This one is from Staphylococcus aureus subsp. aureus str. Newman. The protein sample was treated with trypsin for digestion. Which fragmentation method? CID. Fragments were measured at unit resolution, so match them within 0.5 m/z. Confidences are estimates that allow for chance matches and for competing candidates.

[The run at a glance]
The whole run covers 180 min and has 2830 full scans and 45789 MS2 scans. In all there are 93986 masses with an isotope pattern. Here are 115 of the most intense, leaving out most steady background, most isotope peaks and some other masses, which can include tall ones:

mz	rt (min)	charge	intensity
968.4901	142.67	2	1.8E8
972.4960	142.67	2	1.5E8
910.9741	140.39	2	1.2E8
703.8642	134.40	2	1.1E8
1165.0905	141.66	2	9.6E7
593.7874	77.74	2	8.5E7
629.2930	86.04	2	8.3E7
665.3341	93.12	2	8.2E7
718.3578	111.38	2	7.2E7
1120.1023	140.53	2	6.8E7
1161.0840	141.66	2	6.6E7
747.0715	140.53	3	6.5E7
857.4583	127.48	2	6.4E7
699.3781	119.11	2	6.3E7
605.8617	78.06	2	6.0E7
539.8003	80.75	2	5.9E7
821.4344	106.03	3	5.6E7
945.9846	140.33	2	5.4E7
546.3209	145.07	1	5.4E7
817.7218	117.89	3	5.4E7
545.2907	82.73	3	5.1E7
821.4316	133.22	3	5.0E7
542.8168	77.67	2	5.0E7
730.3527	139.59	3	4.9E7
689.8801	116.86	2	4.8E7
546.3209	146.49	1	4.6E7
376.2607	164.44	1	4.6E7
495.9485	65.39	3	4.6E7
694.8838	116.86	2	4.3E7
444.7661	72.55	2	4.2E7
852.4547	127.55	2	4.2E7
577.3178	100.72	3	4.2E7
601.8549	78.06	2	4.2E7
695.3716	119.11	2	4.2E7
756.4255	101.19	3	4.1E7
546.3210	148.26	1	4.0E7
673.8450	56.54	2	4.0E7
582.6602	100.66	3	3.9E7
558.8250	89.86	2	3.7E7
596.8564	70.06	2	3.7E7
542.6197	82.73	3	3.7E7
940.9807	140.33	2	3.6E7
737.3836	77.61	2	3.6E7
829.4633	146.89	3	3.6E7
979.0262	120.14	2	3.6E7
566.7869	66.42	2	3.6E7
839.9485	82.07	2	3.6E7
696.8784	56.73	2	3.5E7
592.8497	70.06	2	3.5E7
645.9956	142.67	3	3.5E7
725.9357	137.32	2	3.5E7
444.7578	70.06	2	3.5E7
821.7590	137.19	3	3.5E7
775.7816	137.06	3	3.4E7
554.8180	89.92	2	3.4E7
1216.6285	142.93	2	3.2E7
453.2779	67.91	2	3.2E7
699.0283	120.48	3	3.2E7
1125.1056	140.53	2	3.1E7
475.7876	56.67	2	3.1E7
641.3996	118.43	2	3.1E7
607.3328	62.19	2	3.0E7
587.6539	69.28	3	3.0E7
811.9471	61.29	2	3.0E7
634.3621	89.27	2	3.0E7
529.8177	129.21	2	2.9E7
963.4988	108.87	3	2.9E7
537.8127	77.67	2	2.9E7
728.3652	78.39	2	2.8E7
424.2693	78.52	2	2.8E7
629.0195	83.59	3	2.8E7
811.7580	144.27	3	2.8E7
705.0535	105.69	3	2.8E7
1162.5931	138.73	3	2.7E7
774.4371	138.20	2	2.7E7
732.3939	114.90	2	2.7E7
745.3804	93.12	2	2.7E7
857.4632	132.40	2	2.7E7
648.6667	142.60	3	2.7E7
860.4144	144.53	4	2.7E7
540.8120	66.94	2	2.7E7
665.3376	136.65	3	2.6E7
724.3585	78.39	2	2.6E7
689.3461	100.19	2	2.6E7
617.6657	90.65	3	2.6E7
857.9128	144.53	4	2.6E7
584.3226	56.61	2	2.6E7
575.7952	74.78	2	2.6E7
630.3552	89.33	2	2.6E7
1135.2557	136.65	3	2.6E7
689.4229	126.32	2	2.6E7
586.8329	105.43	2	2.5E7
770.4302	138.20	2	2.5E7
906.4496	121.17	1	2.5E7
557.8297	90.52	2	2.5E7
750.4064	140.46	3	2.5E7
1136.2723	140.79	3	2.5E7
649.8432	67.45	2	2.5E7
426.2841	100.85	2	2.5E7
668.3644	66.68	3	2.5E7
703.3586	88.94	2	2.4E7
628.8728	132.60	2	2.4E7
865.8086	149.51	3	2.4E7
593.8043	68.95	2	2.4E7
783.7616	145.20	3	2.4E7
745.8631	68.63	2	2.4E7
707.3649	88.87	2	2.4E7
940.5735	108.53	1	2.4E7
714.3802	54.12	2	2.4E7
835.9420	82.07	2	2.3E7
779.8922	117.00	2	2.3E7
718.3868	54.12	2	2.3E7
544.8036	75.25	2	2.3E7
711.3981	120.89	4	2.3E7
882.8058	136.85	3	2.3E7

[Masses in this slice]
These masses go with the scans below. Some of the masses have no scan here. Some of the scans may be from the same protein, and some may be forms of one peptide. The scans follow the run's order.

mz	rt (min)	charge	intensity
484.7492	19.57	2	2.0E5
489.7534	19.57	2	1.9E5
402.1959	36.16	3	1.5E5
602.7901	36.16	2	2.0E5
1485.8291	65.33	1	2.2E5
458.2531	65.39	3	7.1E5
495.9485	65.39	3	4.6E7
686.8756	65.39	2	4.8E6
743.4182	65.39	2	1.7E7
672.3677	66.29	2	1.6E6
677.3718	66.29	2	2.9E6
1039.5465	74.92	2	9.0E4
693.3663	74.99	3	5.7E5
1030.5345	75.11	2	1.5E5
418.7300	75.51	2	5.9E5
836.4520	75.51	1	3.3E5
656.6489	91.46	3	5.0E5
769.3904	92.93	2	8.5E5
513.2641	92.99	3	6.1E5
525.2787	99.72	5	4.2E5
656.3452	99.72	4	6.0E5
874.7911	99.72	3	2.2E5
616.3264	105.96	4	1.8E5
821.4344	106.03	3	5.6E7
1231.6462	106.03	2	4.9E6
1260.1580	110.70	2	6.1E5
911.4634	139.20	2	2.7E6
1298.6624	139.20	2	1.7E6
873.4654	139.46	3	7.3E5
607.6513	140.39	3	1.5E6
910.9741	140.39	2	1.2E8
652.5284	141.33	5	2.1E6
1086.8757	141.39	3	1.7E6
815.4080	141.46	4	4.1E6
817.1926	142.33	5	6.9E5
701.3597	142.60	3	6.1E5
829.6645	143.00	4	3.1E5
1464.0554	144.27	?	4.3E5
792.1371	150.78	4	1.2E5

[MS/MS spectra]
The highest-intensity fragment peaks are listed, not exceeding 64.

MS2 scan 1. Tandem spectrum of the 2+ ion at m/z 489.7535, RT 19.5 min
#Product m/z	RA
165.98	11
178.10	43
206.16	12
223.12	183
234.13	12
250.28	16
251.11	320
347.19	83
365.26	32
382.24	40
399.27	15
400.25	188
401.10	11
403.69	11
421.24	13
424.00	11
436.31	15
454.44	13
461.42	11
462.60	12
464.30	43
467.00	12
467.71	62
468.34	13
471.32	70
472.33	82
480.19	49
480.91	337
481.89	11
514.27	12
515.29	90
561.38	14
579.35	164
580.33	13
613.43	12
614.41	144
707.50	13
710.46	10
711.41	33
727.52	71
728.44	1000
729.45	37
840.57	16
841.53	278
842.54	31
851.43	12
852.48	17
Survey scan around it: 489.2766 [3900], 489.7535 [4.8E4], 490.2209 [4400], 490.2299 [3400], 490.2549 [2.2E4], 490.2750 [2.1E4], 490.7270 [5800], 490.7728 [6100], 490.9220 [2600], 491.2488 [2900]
Candidates, best first:
  HLNVDQSR[+10.0083] (prob. 99%)
Protein: Histidinol-phosphate aminotransferase (hisC, A6QF32)
Matched peaks:
400.25 y3
515.29 y4
614.41 y5
728.44 y6
841.53 y7
251.11 b2
365.26 b3
464.30 b4
579.35 b5
382.24 y3-H2O
711.41 y6-NH3
347.19 b3-H2O
223.12 a2
480.91 parent-H2O++
401.10 y3 13C
580.33 b5 13C
729.45 y6 13C
842.54 y7 13C

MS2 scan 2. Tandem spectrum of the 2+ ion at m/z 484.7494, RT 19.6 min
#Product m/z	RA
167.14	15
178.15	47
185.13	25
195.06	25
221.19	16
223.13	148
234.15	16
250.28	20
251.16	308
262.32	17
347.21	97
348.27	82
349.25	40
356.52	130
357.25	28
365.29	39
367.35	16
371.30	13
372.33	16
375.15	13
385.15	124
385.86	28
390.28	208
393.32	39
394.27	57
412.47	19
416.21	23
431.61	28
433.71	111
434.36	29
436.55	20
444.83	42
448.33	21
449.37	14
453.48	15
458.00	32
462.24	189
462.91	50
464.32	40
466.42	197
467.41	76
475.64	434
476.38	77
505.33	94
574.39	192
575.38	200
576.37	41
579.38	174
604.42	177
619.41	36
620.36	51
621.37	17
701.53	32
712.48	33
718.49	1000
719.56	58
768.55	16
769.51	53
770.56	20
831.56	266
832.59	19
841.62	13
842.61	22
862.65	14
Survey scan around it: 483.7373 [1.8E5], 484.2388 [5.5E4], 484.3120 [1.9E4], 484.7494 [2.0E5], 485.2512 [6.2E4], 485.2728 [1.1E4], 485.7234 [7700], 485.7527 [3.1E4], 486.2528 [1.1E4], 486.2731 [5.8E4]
Against scan 1, this peptide measures about 10.01 Da lighter. Shared peaks include scan 1's b2, b3, b4 and b5. Moved by the same mass: scan 1's y3 to 390.28, y4 to 505.33, y5 to 604.42, y6 to 718.49, y7 to 831.56.
Candidates, best first:
  HLNVDQSR (prob. 99%)
Protein: Histidinol-phosphate aminotransferase (hisC, A6QF32)
Matched peaks:
390.28 y3
505.33 y4
604.42 y5
718.49 y6
831.56 y7
251.16 b2
365.29 b3
464.32 b4
579.38 b5
347.21 b3-H2O
223.13 a2
475.64 parent-H2O++
719.56 y6 13C
832.59 y7 13C

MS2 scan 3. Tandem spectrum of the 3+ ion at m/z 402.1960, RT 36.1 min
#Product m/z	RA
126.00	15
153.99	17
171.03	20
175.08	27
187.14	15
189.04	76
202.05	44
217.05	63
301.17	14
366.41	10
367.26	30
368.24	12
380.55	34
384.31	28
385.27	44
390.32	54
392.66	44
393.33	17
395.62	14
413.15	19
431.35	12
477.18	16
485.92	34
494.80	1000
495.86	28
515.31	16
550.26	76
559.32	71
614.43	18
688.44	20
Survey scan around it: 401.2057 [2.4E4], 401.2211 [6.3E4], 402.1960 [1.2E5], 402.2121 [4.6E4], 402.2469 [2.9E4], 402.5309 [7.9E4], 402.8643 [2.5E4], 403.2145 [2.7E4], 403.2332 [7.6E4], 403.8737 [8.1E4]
Candidates, best first:
  SEYHEQYLK[+8.0142] (prob. 99%)
Protein: 5-methyltetrahydropteroyltriglutamate--homocysteine methyltransferase (metE, A6QE38)
Matched peaks:
494.80 y7++
217.05 b2
485.92 y7-H2O++
550.26 y8-H2O++
189.04 a2

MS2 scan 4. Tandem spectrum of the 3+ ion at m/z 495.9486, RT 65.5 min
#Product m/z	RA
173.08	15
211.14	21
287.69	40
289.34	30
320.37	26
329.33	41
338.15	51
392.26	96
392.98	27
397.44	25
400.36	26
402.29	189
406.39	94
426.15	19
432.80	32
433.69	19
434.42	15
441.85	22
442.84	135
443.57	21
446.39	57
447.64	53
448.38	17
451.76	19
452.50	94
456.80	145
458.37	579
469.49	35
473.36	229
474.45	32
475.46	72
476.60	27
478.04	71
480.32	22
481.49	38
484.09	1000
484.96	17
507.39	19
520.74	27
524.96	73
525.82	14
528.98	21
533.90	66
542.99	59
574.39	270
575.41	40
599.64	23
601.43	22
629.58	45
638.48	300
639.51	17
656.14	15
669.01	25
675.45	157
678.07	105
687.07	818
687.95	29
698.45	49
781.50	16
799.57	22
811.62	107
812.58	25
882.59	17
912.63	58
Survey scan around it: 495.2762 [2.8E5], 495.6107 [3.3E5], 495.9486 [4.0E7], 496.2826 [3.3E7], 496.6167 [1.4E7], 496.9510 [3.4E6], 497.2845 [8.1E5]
Candidates, best first:
  IPTKEEITTAINR (prob. 99%)
Protein: 5-methyltetrahydropteroyltriglutamate--homocysteine methyltransferase (metE, A6QE38)
Matched peaks:
289.34 y2
402.29 y3
473.36 y4
574.39 y5
287.69 y5++
675.45 y6
392.26 y10+++
638.48 y11++
687.07 y12++
458.37 y12+++
211.14 b2
698.45 b6
811.62 b7
406.39 b7++
912.63 b8
456.80 b8++
542.99 b10++
678.07 y12-H2O++
474.45 y4 13C
575.41 y5 13C
812.58 b7 13C

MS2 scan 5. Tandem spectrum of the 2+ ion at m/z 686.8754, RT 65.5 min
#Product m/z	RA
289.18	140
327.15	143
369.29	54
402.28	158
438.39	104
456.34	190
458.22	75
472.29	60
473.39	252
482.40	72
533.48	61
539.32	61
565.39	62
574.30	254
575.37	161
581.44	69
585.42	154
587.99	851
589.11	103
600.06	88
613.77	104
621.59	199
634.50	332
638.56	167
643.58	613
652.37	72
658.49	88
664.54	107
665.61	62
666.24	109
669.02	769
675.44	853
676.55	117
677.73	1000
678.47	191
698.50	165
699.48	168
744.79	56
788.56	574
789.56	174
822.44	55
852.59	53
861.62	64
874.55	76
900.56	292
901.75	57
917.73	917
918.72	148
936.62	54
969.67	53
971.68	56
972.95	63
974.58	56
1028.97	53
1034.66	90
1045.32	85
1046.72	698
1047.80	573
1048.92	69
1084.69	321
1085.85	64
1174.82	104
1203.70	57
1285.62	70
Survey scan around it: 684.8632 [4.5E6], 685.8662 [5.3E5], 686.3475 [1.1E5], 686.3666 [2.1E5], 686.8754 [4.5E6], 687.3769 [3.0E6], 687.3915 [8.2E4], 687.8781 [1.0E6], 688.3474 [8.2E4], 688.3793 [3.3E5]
Against scan 4, the neutral mass is about 113.09 Da lighter. The two peak together, so the shorter may have broken off the longer in the ion source. Shared peaks include that scan's y2, y3, y4, y5, y6 and y11++. Shifted by that mass: that scan's b6 to 585.42 (b5 here), b7 to 698.50 (b6 here).
Candidates, best first:
  PTKEEITTAINR (prob. 99%)
Protein: 5-methyltetrahydropteroyltriglutamate--homocysteine methyltransferase (metE, A6QE38)
Matched peaks:
289.18 y2
402.28 y3
473.39 y4
574.30 y5
675.44 y6
788.56 y7
917.73 y8
1046.72 y9
1174.82 y10
587.99 y10++
638.56 y11++
327.15 b3
456.34 b4
585.42 b5
698.50 b6
900.56 b8
971.68 b9
1084.69 b10
600.06 b11++
658.49 y6-NH3
438.39 b4-H2O
677.73 parent-H2O++
676.55 y6 13C
789.56 y7 13C
901.75 b8 13C
918.72 y8 13C
1047.80 y9 13C
1085.85 b10 13C

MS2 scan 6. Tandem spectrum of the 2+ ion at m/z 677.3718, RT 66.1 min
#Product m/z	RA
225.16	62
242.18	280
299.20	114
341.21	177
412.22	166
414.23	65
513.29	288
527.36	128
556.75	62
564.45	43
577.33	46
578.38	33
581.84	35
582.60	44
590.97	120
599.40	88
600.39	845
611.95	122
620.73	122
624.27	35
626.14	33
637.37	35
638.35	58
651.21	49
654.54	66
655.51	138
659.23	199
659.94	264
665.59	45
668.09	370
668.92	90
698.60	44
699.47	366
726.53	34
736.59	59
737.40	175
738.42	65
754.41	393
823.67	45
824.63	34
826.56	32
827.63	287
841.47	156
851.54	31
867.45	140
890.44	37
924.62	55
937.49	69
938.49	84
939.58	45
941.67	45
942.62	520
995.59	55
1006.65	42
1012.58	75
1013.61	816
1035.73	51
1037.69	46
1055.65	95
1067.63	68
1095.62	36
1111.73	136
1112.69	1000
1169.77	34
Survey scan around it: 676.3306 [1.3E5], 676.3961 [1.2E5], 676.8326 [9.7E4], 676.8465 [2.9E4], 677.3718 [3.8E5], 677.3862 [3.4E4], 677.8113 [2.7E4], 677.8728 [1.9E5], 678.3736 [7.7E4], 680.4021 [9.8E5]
Candidates, best first:
  LQVADQVSTLNR[+10.0083] (prob. 99%)
Protein: Acetolactate synthase 1 regulatory subunit (ilvH, A0A0D1HLF8)
Matched peaks:
299.20 y2
513.29 y4
600.39 y5
699.47 y6
827.63 y7
942.62 y8
1013.61 y9
1112.69 y10
242.18 b2
341.21 b3
527.36 b5
655.51 b6
754.41 b7
841.47 b8
1055.65 b10
1169.77 b11
995.59 y9-H2O
1095.62 y10-NH3
611.95 y11-H2O++
225.16 b2-NH3
637.37 b6-H2O
638.35 b6-NH3
736.59 b7-H2O
737.40 b7-NH3
1037.69 b10-H2O
726.53 a7
412.22 y3 or b4
668.09 parent-H2O++
738.42 b7-NH3 13C

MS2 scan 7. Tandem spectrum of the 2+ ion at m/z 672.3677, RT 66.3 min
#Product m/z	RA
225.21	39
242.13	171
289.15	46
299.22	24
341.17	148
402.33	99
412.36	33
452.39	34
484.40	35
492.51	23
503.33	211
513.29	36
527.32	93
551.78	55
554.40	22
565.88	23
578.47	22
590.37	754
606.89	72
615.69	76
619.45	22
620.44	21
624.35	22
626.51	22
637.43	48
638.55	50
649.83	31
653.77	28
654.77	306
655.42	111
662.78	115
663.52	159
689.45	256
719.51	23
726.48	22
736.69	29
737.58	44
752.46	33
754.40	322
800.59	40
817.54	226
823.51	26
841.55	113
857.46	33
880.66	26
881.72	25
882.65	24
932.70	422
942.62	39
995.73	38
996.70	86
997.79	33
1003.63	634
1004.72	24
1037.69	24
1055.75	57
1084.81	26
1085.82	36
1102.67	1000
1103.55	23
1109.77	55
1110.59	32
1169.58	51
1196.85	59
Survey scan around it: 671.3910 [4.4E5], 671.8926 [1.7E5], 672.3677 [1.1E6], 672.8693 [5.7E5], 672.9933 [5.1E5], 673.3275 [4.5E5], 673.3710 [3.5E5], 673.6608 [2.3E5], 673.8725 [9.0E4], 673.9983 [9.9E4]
Against scan 6, the neutral mass is about 10.01 Da lighter. Shared peaks include that scan's b2, b3, b5, b6, b7, b8, b10 and b11. Shifted by that mass: that scan's y2 to 289.15, y4 to 503.33, y5 to 590.37, y6 to 689.45, y7 to 817.54.
Candidates, best first:
  LQVADQVSTLNR (prob. 99%)
Protein: Acetolactate synthase 1 regulatory subunit (ilvH, A0A0D1HLF8)
Matched peaks:
289.15 y2
402.33 y3
503.33 y4
590.37 y5
689.45 y6
817.54 y7
932.70 y8
1003.63 y9
1102.67 y10
242.13 b2
341.17 b3
412.36 b4
527.32 b5
655.42 b6
754.40 b7
841.55 b8
942.62 b9
1055.75 b10
1169.58 b11
225.21 b2-NH3
637.43 b6-H2O
823.51 b8-H2O
1037.69 b10-H2O
726.48 a7
663.52 parent-H2O++
1004.72 y9 13C
1103.55 y10 13C

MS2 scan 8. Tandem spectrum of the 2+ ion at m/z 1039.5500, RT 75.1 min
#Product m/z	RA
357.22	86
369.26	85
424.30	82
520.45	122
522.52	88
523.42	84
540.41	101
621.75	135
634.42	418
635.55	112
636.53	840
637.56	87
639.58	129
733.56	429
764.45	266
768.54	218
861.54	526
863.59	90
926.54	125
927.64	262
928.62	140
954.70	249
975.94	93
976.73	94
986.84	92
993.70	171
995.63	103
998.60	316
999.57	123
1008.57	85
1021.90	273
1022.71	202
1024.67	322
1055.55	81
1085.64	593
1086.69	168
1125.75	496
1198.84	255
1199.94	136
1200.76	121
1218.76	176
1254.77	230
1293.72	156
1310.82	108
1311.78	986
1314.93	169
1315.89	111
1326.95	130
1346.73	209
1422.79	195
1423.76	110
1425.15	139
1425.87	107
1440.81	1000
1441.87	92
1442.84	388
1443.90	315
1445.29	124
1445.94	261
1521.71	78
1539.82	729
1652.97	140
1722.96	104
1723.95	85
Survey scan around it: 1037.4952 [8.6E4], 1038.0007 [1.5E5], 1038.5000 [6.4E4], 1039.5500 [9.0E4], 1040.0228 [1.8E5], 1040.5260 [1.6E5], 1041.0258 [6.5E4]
Candidates, best first:
  MK[+8.0142]EQLNQLSAYQPGLSPR[+10.0083] (prob. 99%)
Protein: Histidinol-phosphate aminotransferase (hisC, A6QF32)
Matched peaks:
636.53 y6
764.45 y7
927.64 y8
998.60 y9
1085.64 y10
1198.84 y11
1440.81 y13
993.70 b8
1442.84 b12
1539.82 b13
1422.79 y13-H2O
863.59 b7-NH3
1521.71 b13-H2O
369.26 y3 or a3
637.56 y6 13C
928.62 y8 13C
999.57 y9 13C
1086.69 y10 13C
1199.94 y11 13C
1441.87 y13 13C
1443.90 b12 13C

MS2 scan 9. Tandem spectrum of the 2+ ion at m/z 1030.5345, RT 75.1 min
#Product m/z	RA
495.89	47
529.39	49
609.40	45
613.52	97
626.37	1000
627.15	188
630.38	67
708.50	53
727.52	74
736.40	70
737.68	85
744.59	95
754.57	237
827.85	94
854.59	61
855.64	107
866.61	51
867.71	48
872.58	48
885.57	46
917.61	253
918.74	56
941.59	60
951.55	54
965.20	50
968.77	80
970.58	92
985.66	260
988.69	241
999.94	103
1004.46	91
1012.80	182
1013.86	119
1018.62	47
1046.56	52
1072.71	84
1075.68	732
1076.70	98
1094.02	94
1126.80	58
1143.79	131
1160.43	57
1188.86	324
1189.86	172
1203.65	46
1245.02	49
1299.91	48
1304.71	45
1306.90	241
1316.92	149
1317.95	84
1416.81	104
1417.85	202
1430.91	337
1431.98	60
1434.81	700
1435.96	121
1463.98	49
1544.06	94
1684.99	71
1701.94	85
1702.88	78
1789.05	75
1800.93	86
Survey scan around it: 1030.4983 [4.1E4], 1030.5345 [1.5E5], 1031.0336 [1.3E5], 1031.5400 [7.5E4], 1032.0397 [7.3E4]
Candidates, best first:
  MKEQLNQLSAYQPGLSPR (prob. 99%)
Protein: Histidinol-phosphate aminotransferase (hisC, A6QF32)
Matched peaks:
529.39 y5
626.37 y6
754.57 y7
917.61 y8
988.69 y9
1075.68 y10
1188.86 y11
1316.92 y12
1430.91 y13
1544.06 y14
1800.93 y16
965.20 y17++
630.38 b5
744.59 b6
872.58 b7
985.66 b8
1072.71 b9
1143.79 b10
1306.90 b11
1434.81 b12
1701.94 b15
1789.05 b16
609.40 y6-NH3
737.68 y7-NH3
970.58 y9-H2O
1299.91 y12-NH3
827.85 y15-H2O++
613.52 b5-NH3
727.52 b6-NH3
854.59 b7-H2O
855.64 b7-NH3
968.77 b8-NH3
1126.80 b10-NH3
1416.81 b12-H2O
1417.85 b12-NH3
1684.99 b15-NH3
918.74 y8 13C
1076.70 y10 13C
1189.86 y11 13C
1317.95 y12 13C
1431.98 y13 13C
1435.96 b12 13C
1702.88 b15 13C

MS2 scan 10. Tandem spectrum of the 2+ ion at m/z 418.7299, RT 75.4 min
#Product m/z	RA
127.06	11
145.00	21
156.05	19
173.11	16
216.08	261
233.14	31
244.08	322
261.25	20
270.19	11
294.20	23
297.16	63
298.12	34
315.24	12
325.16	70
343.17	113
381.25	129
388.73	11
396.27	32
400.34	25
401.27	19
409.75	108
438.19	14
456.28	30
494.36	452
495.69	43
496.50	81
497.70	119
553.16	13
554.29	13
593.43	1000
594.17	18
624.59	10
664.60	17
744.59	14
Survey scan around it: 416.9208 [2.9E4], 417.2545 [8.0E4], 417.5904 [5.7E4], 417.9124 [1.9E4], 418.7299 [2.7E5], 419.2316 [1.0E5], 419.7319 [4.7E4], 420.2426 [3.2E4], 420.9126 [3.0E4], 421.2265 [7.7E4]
Candidates, best first:
  [+57.0215]-DAVLSFK (prob. 85%)
Protein: 5-methyltetrahydropteroyltriglutamate--homocysteine methyltransferase (metE, A6QE38)
Matched peaks:
294.20 y2
381.25 y3
494.36 y4
593.43 y5
297.16 y5++
244.08 b2
343.17 b3
456.28 b4
325.16 b3-H2O
145.00 a1
216.08 a2
409.75 parent-H2O++

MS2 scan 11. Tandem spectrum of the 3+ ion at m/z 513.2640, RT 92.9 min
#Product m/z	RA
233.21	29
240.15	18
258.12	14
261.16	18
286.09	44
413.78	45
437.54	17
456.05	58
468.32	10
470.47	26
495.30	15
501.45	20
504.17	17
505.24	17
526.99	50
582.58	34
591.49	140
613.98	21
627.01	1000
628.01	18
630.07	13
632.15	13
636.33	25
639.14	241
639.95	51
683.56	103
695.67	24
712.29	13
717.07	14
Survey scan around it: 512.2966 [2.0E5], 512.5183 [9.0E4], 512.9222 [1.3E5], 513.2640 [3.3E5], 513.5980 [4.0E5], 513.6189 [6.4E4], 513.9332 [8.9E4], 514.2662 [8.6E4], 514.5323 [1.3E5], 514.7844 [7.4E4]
Candidates, best first:
  DGIAEILGHENYAK[+8.0142] (prob. 99%)
Protein: Uncharacterized protein (NWMN_1135, A0A0H3KCE0)
Matched peaks:
413.78 y7++
470.47 y8++
526.99 y9++
591.49 y10++
627.01 y11++
456.05 y12+++
286.09 b3
683.56 y12++ or b13-H2O++

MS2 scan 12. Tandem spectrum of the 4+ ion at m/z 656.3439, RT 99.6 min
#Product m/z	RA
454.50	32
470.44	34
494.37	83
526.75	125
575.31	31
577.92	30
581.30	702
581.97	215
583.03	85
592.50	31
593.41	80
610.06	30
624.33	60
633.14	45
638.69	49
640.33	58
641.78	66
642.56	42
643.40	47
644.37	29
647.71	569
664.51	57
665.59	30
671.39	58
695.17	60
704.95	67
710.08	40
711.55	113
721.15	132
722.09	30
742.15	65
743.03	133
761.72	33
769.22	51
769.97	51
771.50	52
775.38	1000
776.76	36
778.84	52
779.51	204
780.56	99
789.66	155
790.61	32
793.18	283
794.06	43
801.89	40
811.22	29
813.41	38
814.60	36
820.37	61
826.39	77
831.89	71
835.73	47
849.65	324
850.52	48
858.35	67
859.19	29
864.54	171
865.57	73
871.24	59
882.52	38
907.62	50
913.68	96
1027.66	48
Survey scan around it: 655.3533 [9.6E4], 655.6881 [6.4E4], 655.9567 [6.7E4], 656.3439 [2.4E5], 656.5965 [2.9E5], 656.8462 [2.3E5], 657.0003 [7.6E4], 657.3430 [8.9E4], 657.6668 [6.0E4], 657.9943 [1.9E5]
Candidates, best first:
  EGLPLRSEYHEQYLKDAVLSFK (prob. 99%)
Protein: 5-methyltetrahydropteroyltriglutamate--homocysteine methyltransferase (metE, A6QE38)
Matched peaks:
494.37 y4
593.41 y5
664.51 y6
779.51 y7
907.62 y8
721.15 y12++
789.66 y13++
526.75 y13+++
581.30 y14+++
743.03 y18+++
775.38 y19+++
882.52 b8
864.54 b8-H2O
711.55 b12-H2O++
793.18 b13-H2O++
849.65 b14-H2O++
913.68 b15-H2O++
665.59 y6 13C
780.56 y7 13C

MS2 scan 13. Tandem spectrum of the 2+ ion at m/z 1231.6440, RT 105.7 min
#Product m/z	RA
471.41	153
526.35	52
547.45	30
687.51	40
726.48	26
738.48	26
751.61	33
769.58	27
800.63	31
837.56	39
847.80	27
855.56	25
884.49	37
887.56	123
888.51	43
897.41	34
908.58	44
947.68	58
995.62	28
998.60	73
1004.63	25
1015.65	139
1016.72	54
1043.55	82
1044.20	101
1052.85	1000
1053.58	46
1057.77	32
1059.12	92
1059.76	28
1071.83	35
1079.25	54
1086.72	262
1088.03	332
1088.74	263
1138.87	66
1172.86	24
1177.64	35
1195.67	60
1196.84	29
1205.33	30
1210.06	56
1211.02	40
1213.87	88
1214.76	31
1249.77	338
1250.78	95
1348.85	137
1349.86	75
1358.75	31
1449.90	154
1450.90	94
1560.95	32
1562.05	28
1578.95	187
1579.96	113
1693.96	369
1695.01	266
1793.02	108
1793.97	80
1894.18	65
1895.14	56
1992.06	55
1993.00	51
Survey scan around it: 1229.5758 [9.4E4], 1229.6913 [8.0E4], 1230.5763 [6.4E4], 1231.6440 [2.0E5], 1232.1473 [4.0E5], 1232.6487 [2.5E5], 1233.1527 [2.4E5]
Candidates, best first:
  WTAPLTVDETVYAQSLTDKPVK (prob. 99%)
Protein: 5-methyltetrahydropteroyltriglutamate--homocysteine methyltransferase (metE, A6QE38)
Matched peaks:
471.41 y4
687.51 y6
800.63 y7
887.56 y8
1015.65 y9
1086.72 y10
1249.77 y11
1348.85 y12
1449.90 y13
1578.95 y14
1693.96 y15
1793.02 y16
1894.18 y17
947.68 y17++
1052.85 y19++
1088.03 y20++
1138.87 y21++
769.58 b7
884.49 b8
1213.87 b11
1992.06 b18
998.60 y9-NH3
1560.95 y14-H2O
1043.55 y19-H2O++
1079.25 y20-H2O++
751.61 b7-H2O
995.62 b9-H2O
1195.67 b11-H2O
1358.75 b12-H2O
888.51 y8 13C
1016.72 y9 13C
1196.84 b11-H2O 13C
1214.76 b11 13C
1250.78 y11 13C
1349.86 y12 13C
1450.90 y13 13C
1562.05 y14-H2O 13C
1579.96 y14 13C
1695.01 y15 13C
1793.97 y16 13C
1895.14 y17 13C
1993.00 b18 13C

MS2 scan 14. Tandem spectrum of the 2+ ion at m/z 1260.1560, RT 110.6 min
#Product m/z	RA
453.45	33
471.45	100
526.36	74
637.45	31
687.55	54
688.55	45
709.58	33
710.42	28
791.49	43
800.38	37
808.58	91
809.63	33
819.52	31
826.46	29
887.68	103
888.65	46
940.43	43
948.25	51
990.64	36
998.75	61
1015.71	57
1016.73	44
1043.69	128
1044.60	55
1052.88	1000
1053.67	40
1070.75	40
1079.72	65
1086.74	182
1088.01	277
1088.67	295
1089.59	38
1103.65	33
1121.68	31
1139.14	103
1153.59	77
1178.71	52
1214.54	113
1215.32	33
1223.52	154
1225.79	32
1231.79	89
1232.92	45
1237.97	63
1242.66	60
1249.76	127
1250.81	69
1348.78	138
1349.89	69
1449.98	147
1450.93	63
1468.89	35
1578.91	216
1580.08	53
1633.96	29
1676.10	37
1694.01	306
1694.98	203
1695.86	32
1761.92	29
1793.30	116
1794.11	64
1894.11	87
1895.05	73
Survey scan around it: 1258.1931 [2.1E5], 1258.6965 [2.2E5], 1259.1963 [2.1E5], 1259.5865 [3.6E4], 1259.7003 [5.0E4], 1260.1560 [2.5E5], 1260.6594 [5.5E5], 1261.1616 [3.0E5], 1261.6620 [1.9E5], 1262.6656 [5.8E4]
Relative to scan 13, this peptide measures about 57.02 Da heavier. The peaks in common include that scan's y11, y12, y13, y14, y15, y17, y19++ and y20++. Shifted by that mass: that scan's b7 to 826.46.
Candidates, best first:
  [+57.0215]-WTAPLTVDETVYAQSLTDKPVK (prob. 70%)
Protein: 5-methyltetrahydropteroyltriglutamate--homocysteine methyltransferase (metE, A6QE38), if the peptide is right
Matched peaks:
471.45 y4
687.55 y6
887.68 y8
1015.71 y9
1086.74 y10
1249.76 y11
1348.78 y12
1449.98 y13
1578.91 y14
1694.01 y15
1894.11 y17
1052.88 y19++
1088.01 y20++
826.46 b7
1070.75 b9
453.45 y4-H2O
998.75 y9-NH3
1231.79 y11-H2O
1676.10 y15-H2O
1043.69 y19-H2O++
709.58 b6-H2O
808.58 b7-H2O
1153.59 b10-H2O
1242.66 a11
809.63 b7-H2O 13C
888.65 y8 13C
1016.73 y9 13C
1232.92 y11-H2O 13C
1250.81 y11 13C
1349.89 y12 13C
1450.93 y13 13C
1580.08 y14 13C
1694.98 y15 13C
1895.05 y17 13C

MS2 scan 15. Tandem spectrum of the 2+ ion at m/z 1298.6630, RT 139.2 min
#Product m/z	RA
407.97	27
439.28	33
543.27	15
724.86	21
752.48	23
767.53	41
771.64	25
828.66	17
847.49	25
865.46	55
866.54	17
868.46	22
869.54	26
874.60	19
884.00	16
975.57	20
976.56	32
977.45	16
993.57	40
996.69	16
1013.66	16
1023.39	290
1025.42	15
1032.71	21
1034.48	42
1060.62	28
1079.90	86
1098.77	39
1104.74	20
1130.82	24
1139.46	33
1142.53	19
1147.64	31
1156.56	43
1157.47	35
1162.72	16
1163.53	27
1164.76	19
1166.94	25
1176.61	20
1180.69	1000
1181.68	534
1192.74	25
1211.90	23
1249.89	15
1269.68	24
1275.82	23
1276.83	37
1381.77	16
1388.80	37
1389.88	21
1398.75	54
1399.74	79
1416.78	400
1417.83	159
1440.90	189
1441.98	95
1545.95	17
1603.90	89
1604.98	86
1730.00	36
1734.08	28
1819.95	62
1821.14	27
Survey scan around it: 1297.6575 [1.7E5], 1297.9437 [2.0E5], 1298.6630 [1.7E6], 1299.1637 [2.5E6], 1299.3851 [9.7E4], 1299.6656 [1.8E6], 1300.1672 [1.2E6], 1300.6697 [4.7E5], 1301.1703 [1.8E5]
Candidates, best first:
  FYQLPQSEYFLPSQTNFIFVK (prob. 99%)
Protein: Histidinol-phosphate aminotransferase (hisC, A6QF32)
Matched peaks:
767.53 y6
868.46 y7
996.69 y8
1180.69 y10
1440.90 y12
1603.90 y13
1819.95 y15
1023.39 y17++
1079.90 y18++
439.28 b3
993.57 b8
1156.56 b9
1416.78 b11
1162.72 y10-H2O
1275.82 y11-H2O
1276.83 y11-NH3
847.49 b7-NH3
975.57 b8-H2O
976.56 b8-NH3
1139.46 b9-NH3
1398.75 b11-H2O
1399.74 b11-NH3
1388.80 a11
977.45 b8-NH3 13C
1157.47 b9 13C
1181.68 y10 13C
1417.83 b11 13C
1441.98 y12 13C
1604.98 y13 13C
1821.14 y15 13C

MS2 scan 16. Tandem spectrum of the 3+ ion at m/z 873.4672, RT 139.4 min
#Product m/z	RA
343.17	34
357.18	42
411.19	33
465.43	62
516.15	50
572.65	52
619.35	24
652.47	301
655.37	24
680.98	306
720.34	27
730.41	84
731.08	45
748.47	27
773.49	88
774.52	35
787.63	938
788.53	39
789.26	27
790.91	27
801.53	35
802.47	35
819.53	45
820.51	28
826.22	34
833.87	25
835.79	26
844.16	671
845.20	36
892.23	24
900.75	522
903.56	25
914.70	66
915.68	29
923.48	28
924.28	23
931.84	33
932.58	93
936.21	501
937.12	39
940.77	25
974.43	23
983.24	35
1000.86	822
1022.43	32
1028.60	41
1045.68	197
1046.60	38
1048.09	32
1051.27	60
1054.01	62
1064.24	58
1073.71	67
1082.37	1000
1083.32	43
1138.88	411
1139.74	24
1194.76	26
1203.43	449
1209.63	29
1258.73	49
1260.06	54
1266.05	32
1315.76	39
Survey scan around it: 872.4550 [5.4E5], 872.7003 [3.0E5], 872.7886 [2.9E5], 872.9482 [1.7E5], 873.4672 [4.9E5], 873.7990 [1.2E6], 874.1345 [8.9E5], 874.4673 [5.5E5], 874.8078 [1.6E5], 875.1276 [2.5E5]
Candidates, best first:
  VNELYEALLNVGC[+57.0215]ITRPFPTGVR (prob. 99%)
Protein: Histidinol-phosphate aminotransferase (hisC, A6QF32)
Matched peaks:
773.49 y7
652.47 y11++
680.98 y12++
787.63 y14++
844.16 y15++
900.75 y16++
936.21 y17++
1000.86 y18++
1082.37 y19++
1138.88 y20++
1203.43 y21++
343.17 b3
619.35 b5
748.47 b6
819.53 b7
932.58 b8
1258.73 b11
1315.76 b12
801.53 b7-H2O
1028.60 b9-NH3
730.41 y13++ or b6-H2O
1045.68 b9 or b18++
774.52 y7 13C
820.51 b7 13C

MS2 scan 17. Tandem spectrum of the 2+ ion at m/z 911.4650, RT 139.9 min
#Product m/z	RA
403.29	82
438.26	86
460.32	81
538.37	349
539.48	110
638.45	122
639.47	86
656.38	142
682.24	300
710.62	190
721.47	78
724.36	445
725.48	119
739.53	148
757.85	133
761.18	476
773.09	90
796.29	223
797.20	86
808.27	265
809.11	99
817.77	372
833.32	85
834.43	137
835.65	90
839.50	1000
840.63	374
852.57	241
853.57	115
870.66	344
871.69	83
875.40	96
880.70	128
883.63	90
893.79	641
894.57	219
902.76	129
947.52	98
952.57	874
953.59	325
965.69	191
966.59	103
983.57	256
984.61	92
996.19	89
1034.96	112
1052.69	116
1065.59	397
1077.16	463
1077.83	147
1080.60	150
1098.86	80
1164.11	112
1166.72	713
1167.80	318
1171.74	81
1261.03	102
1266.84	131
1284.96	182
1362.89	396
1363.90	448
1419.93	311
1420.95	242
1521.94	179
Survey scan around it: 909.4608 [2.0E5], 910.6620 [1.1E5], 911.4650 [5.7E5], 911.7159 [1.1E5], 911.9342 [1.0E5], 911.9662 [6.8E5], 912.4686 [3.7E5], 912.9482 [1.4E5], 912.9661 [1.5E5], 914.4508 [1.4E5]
Candidates, best first:
  GMLTGPVTILN[+0.9840]WSFER (prob. 99%)
Protein: 5-methyltetrahydropteroyltriglutamate--homocysteine methyltransferase (metE, A6QE38)
Matched peaks:
538.37 y4
724.36 y5
839.50 y6
952.57 y7
1065.59 y8
1166.72 y9
1362.89 y11
682.24 y11++
1419.93 y12
710.62 y12++
761.18 y13++
817.77 y14++
403.29 b4
460.32 b5
656.38 b7
870.66 b9
983.57 b10
1098.86 b11
1284.96 b12
638.45 b7-H2O
739.53 b8-H2O
852.57 b9-H2O
965.69 b10-H2O
1080.60 b11-H2O
1266.84 b12-H2O
902.76 parent-H2O++
725.48 y5 13C
840.63 y6 13C
853.57 b9-H2O 13C
871.69 b9 13C
953.59 y7 13C
966.59 b10-H2O 13C
984.61 b10 13C
1167.80 y9 13C
1420.95 y12 13C

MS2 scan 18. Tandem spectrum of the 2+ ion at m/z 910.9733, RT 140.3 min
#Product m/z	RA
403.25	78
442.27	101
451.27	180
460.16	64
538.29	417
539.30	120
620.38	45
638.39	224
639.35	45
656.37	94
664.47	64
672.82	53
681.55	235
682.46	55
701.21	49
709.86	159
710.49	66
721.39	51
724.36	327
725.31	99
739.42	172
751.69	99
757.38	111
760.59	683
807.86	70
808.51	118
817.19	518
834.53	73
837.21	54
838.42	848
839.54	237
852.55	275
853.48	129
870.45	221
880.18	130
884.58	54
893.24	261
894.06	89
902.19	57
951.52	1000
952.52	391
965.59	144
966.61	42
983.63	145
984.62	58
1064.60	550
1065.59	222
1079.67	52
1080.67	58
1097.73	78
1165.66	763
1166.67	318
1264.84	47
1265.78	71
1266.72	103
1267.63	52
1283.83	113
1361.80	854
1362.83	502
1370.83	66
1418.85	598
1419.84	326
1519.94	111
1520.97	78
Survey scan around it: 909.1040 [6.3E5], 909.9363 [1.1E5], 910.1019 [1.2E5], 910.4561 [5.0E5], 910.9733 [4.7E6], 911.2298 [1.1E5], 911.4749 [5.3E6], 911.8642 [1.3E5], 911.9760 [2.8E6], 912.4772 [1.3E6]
Against scan 17, the neutral mass is about 0.98 Da lighter. The peaks in common include scan 17's b4, b5, b7, b9, b10, y4 and y5.
Candidates, best first:
  GMLTGPVTILNWSFER (prob. 99%)
Protein: 5-methyltetrahydropteroyltriglutamate--homocysteine methyltransferase (metE, A6QE38)
Matched peaks:
451.27 y3
538.29 y4
724.36 y5
838.42 y6
951.52 y7
1064.60 y8
1165.66 y9
1264.84 y10
1361.80 y11
681.55 y11++
1418.85 y12
709.86 y12++
1519.94 y13
760.59 y13++
817.19 y14++
403.25 b4
460.16 b5
656.37 b7
757.38 b8
870.45 b9
983.63 b10
1097.73 b11
1283.83 b12
1370.83 b13
442.27 b5-H2O
638.39 b7-H2O
739.42 b8-H2O
852.55 b9-H2O
965.59 b10-H2O
1079.67 b11-H2O
1080.67 b11-NH3
1265.78 b12-H2O
1266.72 b12-NH3
902.19 parent-H2O++
725.31 y5 13C
839.54 y6 13C
853.48 b9-H2O 13C
952.52 y7 13C
984.62 b10 13C
1065.59 y8 13C
1166.67 y9 13C
1267.63 b12-NH3 13C
1362.83 y11 13C
1419.84 y12 13C
1520.97 y13 13C

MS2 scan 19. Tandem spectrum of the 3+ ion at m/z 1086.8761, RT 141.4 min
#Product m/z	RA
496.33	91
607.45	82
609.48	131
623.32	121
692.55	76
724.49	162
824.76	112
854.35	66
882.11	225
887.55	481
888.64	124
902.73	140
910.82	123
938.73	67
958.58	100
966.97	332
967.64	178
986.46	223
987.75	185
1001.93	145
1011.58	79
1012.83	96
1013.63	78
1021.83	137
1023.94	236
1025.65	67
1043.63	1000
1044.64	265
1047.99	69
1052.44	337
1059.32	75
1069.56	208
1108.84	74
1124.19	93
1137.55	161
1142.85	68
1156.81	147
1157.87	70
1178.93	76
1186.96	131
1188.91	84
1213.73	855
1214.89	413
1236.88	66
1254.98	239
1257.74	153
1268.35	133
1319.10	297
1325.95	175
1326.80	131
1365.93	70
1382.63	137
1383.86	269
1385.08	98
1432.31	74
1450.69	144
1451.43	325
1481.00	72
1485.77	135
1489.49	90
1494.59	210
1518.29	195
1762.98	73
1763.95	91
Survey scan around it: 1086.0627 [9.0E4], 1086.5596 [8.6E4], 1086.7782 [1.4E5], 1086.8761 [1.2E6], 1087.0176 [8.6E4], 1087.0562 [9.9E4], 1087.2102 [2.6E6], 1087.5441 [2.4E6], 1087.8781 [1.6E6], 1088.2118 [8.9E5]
Candidates, best first:
  SHGDLIKDFEDINYDLGIGLGVYDIHSPR (prob. 99%)
Protein: 5-methyltetrahydropteroyltriglutamate--homocysteine methyltransferase (metE, A6QE38)
Matched peaks:
496.33 y4
609.48 y5
724.49 y6
887.55 y7
986.46 y8
1043.63 y9
1156.81 y10
1213.73 y11
607.45 y11++
1326.80 y12
1383.86 y13
692.55 y13++
1001.93 y18++
1059.32 y19++
1254.98 y22++
1319.10 y23++
1489.49 y26++
623.32 b6
1013.63 b9
1142.85 b10
1257.74 b11
824.76 b14++
1762.98 b15
882.11 b15++
938.73 b16++
966.97 b17++
1023.94 b18++
1052.44 b19++
1108.84 b20++
1137.55 b21++
1186.96 b22++
1268.35 b23++
1325.95 b24++
1382.63 b25++
1450.69 b26++
1494.59 b27++
1025.65 y9-H2O
1365.93 y13-H2O
888.64 y7 13C
1044.64 y9 13C
1157.87 y10 13C
1214.89 y11 13C
1763.95 b15 13C

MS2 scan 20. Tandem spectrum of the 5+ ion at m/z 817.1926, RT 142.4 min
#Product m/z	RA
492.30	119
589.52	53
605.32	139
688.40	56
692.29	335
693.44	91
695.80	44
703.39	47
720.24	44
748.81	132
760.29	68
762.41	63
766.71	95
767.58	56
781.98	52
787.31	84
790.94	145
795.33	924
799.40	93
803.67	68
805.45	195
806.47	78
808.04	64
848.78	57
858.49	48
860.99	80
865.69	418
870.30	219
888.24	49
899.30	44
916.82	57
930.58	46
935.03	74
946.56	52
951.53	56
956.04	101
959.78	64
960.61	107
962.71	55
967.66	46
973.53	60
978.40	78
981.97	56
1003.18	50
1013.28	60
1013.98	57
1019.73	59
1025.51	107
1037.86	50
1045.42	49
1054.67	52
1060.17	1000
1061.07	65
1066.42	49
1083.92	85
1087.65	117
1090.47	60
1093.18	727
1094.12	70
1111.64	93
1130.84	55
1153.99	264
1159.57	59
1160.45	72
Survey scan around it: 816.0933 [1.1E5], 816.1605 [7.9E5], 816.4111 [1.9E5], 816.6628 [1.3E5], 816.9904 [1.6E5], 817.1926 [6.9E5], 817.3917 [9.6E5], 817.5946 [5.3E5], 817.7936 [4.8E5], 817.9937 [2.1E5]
Candidates, best first:
  DETQIHTHMC[+57.0215]YSQFGQIIHAIHDLDADVISIETSR isolated at M+1 (prob. 90%)
Protein: 5-methyltetrahydropteroyltriglutamate--homocysteine methyltransferase (metE, A6QE38)
Matched peaks:
492.30 y4
605.32 y5
692.29 y6
805.45 y7
1090.47 y10
946.56 y17++
1003.18 y18++
787.31 y7-H2O
1093.18 b28+++ or b9
693.44 y6 13C
806.47 y7 13C

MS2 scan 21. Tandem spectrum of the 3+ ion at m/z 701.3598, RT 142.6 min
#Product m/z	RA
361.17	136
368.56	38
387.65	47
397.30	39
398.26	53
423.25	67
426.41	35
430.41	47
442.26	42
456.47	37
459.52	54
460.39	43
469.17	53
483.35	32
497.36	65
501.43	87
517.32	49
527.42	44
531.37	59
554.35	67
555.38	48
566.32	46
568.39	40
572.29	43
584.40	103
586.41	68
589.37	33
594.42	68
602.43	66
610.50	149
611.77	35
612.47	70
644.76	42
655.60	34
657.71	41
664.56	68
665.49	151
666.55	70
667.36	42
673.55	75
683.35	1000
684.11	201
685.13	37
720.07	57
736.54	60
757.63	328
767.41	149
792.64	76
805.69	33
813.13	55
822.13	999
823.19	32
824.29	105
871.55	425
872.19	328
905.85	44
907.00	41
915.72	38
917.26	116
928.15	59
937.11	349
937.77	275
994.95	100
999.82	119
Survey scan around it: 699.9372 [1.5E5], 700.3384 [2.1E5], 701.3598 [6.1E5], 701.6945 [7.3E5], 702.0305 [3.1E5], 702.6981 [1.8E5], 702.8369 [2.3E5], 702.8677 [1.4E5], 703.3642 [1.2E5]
Candidates, best first:
  NDMVEFFGEKLQGFLVTK (prob. 99%)
Protein: 5-methyltetrahydropteroyltriglutamate--homocysteine methyltransferase (metE, A6QE38)
Matched peaks:
664.56 y6
792.64 y7
610.50 y11++
757.63 y13++
871.55 y15++
937.11 y16++
994.95 y17++
361.17 b3
589.37 b5
736.54 b6
822.13 y14++ or b14++

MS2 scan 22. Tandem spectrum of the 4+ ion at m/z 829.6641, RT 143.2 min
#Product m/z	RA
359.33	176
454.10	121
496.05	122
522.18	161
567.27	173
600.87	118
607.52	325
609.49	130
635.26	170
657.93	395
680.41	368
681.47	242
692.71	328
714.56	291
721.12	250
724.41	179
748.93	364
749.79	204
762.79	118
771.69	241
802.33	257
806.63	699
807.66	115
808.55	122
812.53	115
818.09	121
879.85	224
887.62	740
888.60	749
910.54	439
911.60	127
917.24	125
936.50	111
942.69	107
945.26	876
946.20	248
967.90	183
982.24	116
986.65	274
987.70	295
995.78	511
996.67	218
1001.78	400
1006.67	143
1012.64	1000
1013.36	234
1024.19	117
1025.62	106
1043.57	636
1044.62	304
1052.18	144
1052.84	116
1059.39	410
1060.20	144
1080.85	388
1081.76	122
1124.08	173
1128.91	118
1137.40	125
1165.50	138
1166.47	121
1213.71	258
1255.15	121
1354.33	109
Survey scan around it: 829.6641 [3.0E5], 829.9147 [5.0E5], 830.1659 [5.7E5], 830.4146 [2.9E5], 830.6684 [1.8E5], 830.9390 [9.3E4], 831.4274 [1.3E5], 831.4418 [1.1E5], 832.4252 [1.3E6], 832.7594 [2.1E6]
Against scan 19, this peptide measures about 57.02 Da heavier. Recurring here: scan 19's y5, y6, y7, y9, y11, y13++, y18++ and y19++. Moved by the same mass, divided by the ion's charge: scan 19's b6 to 680.41, b15++ to 910.54, b17++ to 995.78, b18++ to 1052.18, b19++ to 1080.85.
Candidates, best first:
  [+57.0215]-SHGDLIKDFEDINYDLGIGLGVYDIHSPR (prob. 70%)
Protein: 5-methyltetrahydropteroyltriglutamate--homocysteine methyltransferase (metE, A6QE38), if the peptide is right
Matched peaks:
359.33 y3
609.49 y5
724.41 y6
887.62 y7
1043.57 y9
1213.71 y11
692.71 y13++
748.93 y14++
806.63 y15++
945.26 y17++
1001.78 y18++
1059.39 y19++
1012.64 y27+++
567.27 b5
680.41 b6
808.55 b7
657.93 b11++
714.56 b12++
910.54 b15++
995.78 b17++
1052.18 b18++
1080.85 b19++
1137.40 b20++
1165.50 b21++
1354.33 b24++
1025.62 y9-H2O
607.52 y11++ or b15+++
986.65 y8 or b17-H2O++
1044.62 y9 13C

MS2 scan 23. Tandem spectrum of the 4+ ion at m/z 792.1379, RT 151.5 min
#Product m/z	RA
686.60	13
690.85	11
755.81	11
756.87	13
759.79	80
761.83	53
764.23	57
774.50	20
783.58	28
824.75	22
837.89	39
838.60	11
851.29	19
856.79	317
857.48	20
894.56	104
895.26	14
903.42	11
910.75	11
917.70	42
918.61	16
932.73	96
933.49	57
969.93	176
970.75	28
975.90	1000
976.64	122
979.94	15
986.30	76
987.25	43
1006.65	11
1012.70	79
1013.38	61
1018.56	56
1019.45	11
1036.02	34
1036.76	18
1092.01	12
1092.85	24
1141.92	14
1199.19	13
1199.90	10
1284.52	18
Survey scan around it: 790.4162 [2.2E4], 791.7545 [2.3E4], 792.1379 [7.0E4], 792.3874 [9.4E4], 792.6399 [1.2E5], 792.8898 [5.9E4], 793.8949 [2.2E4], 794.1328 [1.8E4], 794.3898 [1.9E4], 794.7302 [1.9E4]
Candidates, best first:
  IQEDIGLDVLVHGEFERNDMVEFFGEK (prob. 99%)
Protein: 5-methyltetrahydropteroyltriglutamate--homocysteine methyltransferase (metE, A6QE38)
Matched peaks:
917.70 y15++
856.79 y22+++
894.56 y23+++
932.73 y24+++
969.93 y25-NH3+++ or y25-H2O+++
975.90 b17++ or y25+++

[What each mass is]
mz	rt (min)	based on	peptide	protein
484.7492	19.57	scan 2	HLNVDQSR	hisC
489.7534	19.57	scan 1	HLNVDQSR[+10.0083]	hisC
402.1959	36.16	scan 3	SEYHEQYLK[+8.0142]	metE
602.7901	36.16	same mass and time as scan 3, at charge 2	SEYHEQYLK[+8.0142]	metE
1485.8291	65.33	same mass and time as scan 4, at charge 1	IPTKEEITTAINR	metE
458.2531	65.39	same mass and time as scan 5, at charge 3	PTKEEITTAINR	metE
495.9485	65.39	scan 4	IPTKEEITTAINR	metE
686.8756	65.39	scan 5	PTKEEITTAINR	metE
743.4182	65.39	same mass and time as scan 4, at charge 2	IPTKEEITTAINR	metE
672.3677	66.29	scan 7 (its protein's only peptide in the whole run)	LQVADQVSTLNR	ilvH (rests on one peptide)
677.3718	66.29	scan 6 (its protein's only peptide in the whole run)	LQVADQVSTLNR[+10.0083]	ilvH (rests on one peptide)
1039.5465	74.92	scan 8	MK[+8.0142]EQLNQLSAYQPGLSPR[+10.0083]	hisC
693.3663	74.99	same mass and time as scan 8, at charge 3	MK[+8.0142]EQLNQLSAYQPGLSPR[+10.0083]	hisC
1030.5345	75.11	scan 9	MKEQLNQLSAYQPGLSPR	hisC
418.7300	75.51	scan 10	[+57.0215]-DAVLSFK	metE
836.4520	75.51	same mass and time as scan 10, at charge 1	[+57.0215]-DAVLSFK	metE
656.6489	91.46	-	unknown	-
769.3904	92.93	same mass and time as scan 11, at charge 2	DGIAEILGHENYAK[+8.0142]	Uncharacterized protein (A0A0H3KCE0)
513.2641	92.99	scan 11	DGIAEILGHENYAK[+8.0142]	Uncharacterized protein (A0A0H3KCE0)
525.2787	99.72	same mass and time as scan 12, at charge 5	EGLPLRSEYHEQYLKDAVLSFK	metE
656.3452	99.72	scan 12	EGLPLRSEYHEQYLKDAVLSFK	metE
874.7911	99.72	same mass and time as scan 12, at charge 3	EGLPLRSEYHEQYLKDAVLSFK	metE
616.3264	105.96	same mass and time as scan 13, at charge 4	WTAPLTVDETVYAQSLTDKPVK	metE
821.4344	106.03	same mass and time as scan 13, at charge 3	WTAPLTVDETVYAQSLTDKPVK	metE
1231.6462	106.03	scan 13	WTAPLTVDETVYAQSLTDKPVK	metE
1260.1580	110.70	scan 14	[+57.0215]-WTAPLTVDETVYAQSLTDKPVK (uncertain)	metE, if the peptide is right
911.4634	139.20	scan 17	GMLTGPVTILN[+0.9840]WSFER	metE
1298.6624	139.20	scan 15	FYQLPQSEYFLPSQTNFIFVK	hisC
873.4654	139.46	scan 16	VNELYEALLNVGC[+57.0215]ITRPFPTGVR	hisC
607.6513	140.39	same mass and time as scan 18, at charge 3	GMLTGPVTILNWSFER	metE
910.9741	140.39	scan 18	GMLTGPVTILNWSFER	metE
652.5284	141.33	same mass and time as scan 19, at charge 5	SHGDLIKDFEDINYDLGIGLGVYDIHSPR	metE
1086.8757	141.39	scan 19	SHGDLIKDFEDINYDLGIGLGVYDIHSPR	metE
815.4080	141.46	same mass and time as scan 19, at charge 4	SHGDLIKDFEDINYDLGIGLGVYDIHSPR	metE
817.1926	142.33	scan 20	DETQIHTHMC[+57.0215]YSQFGQIIHAIHDLDADVISIETSR isolated at M+1	metE
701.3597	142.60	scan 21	NDMVEFFGEKLQGFLVTK	metE
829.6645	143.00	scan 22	[+57.0215]-SHGDLIKDFEDINYDLGIGLGVYDIHSPR (uncertain)	metE, if the peptide is right
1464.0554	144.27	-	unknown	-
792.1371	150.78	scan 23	IQEDIGLDVLVHGEFERNDMVEFFGEK	metE

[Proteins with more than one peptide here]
- Scans 1, 2, 8, 9, 15 and 16: 4 peptides of Histidinol-phosphate aminotransferase (hisC, A6QF32). These scans cover residues 1-18, 75-82, 284-304 and 308-330 of its 352 residues.
- Scans 3, 4, 5, 10, 12, 13, 17, 18, 19, 20, 21 and 23: 11 peptides of 5-methyltetrahydropteroyltriglutamate--homocysteine methyltransferase (metE, A6QE38). These scans cover residues 460-494, 517-554, 594-615 and 623-699 of its 742 residues. Scans 14 and 22 may belong here too.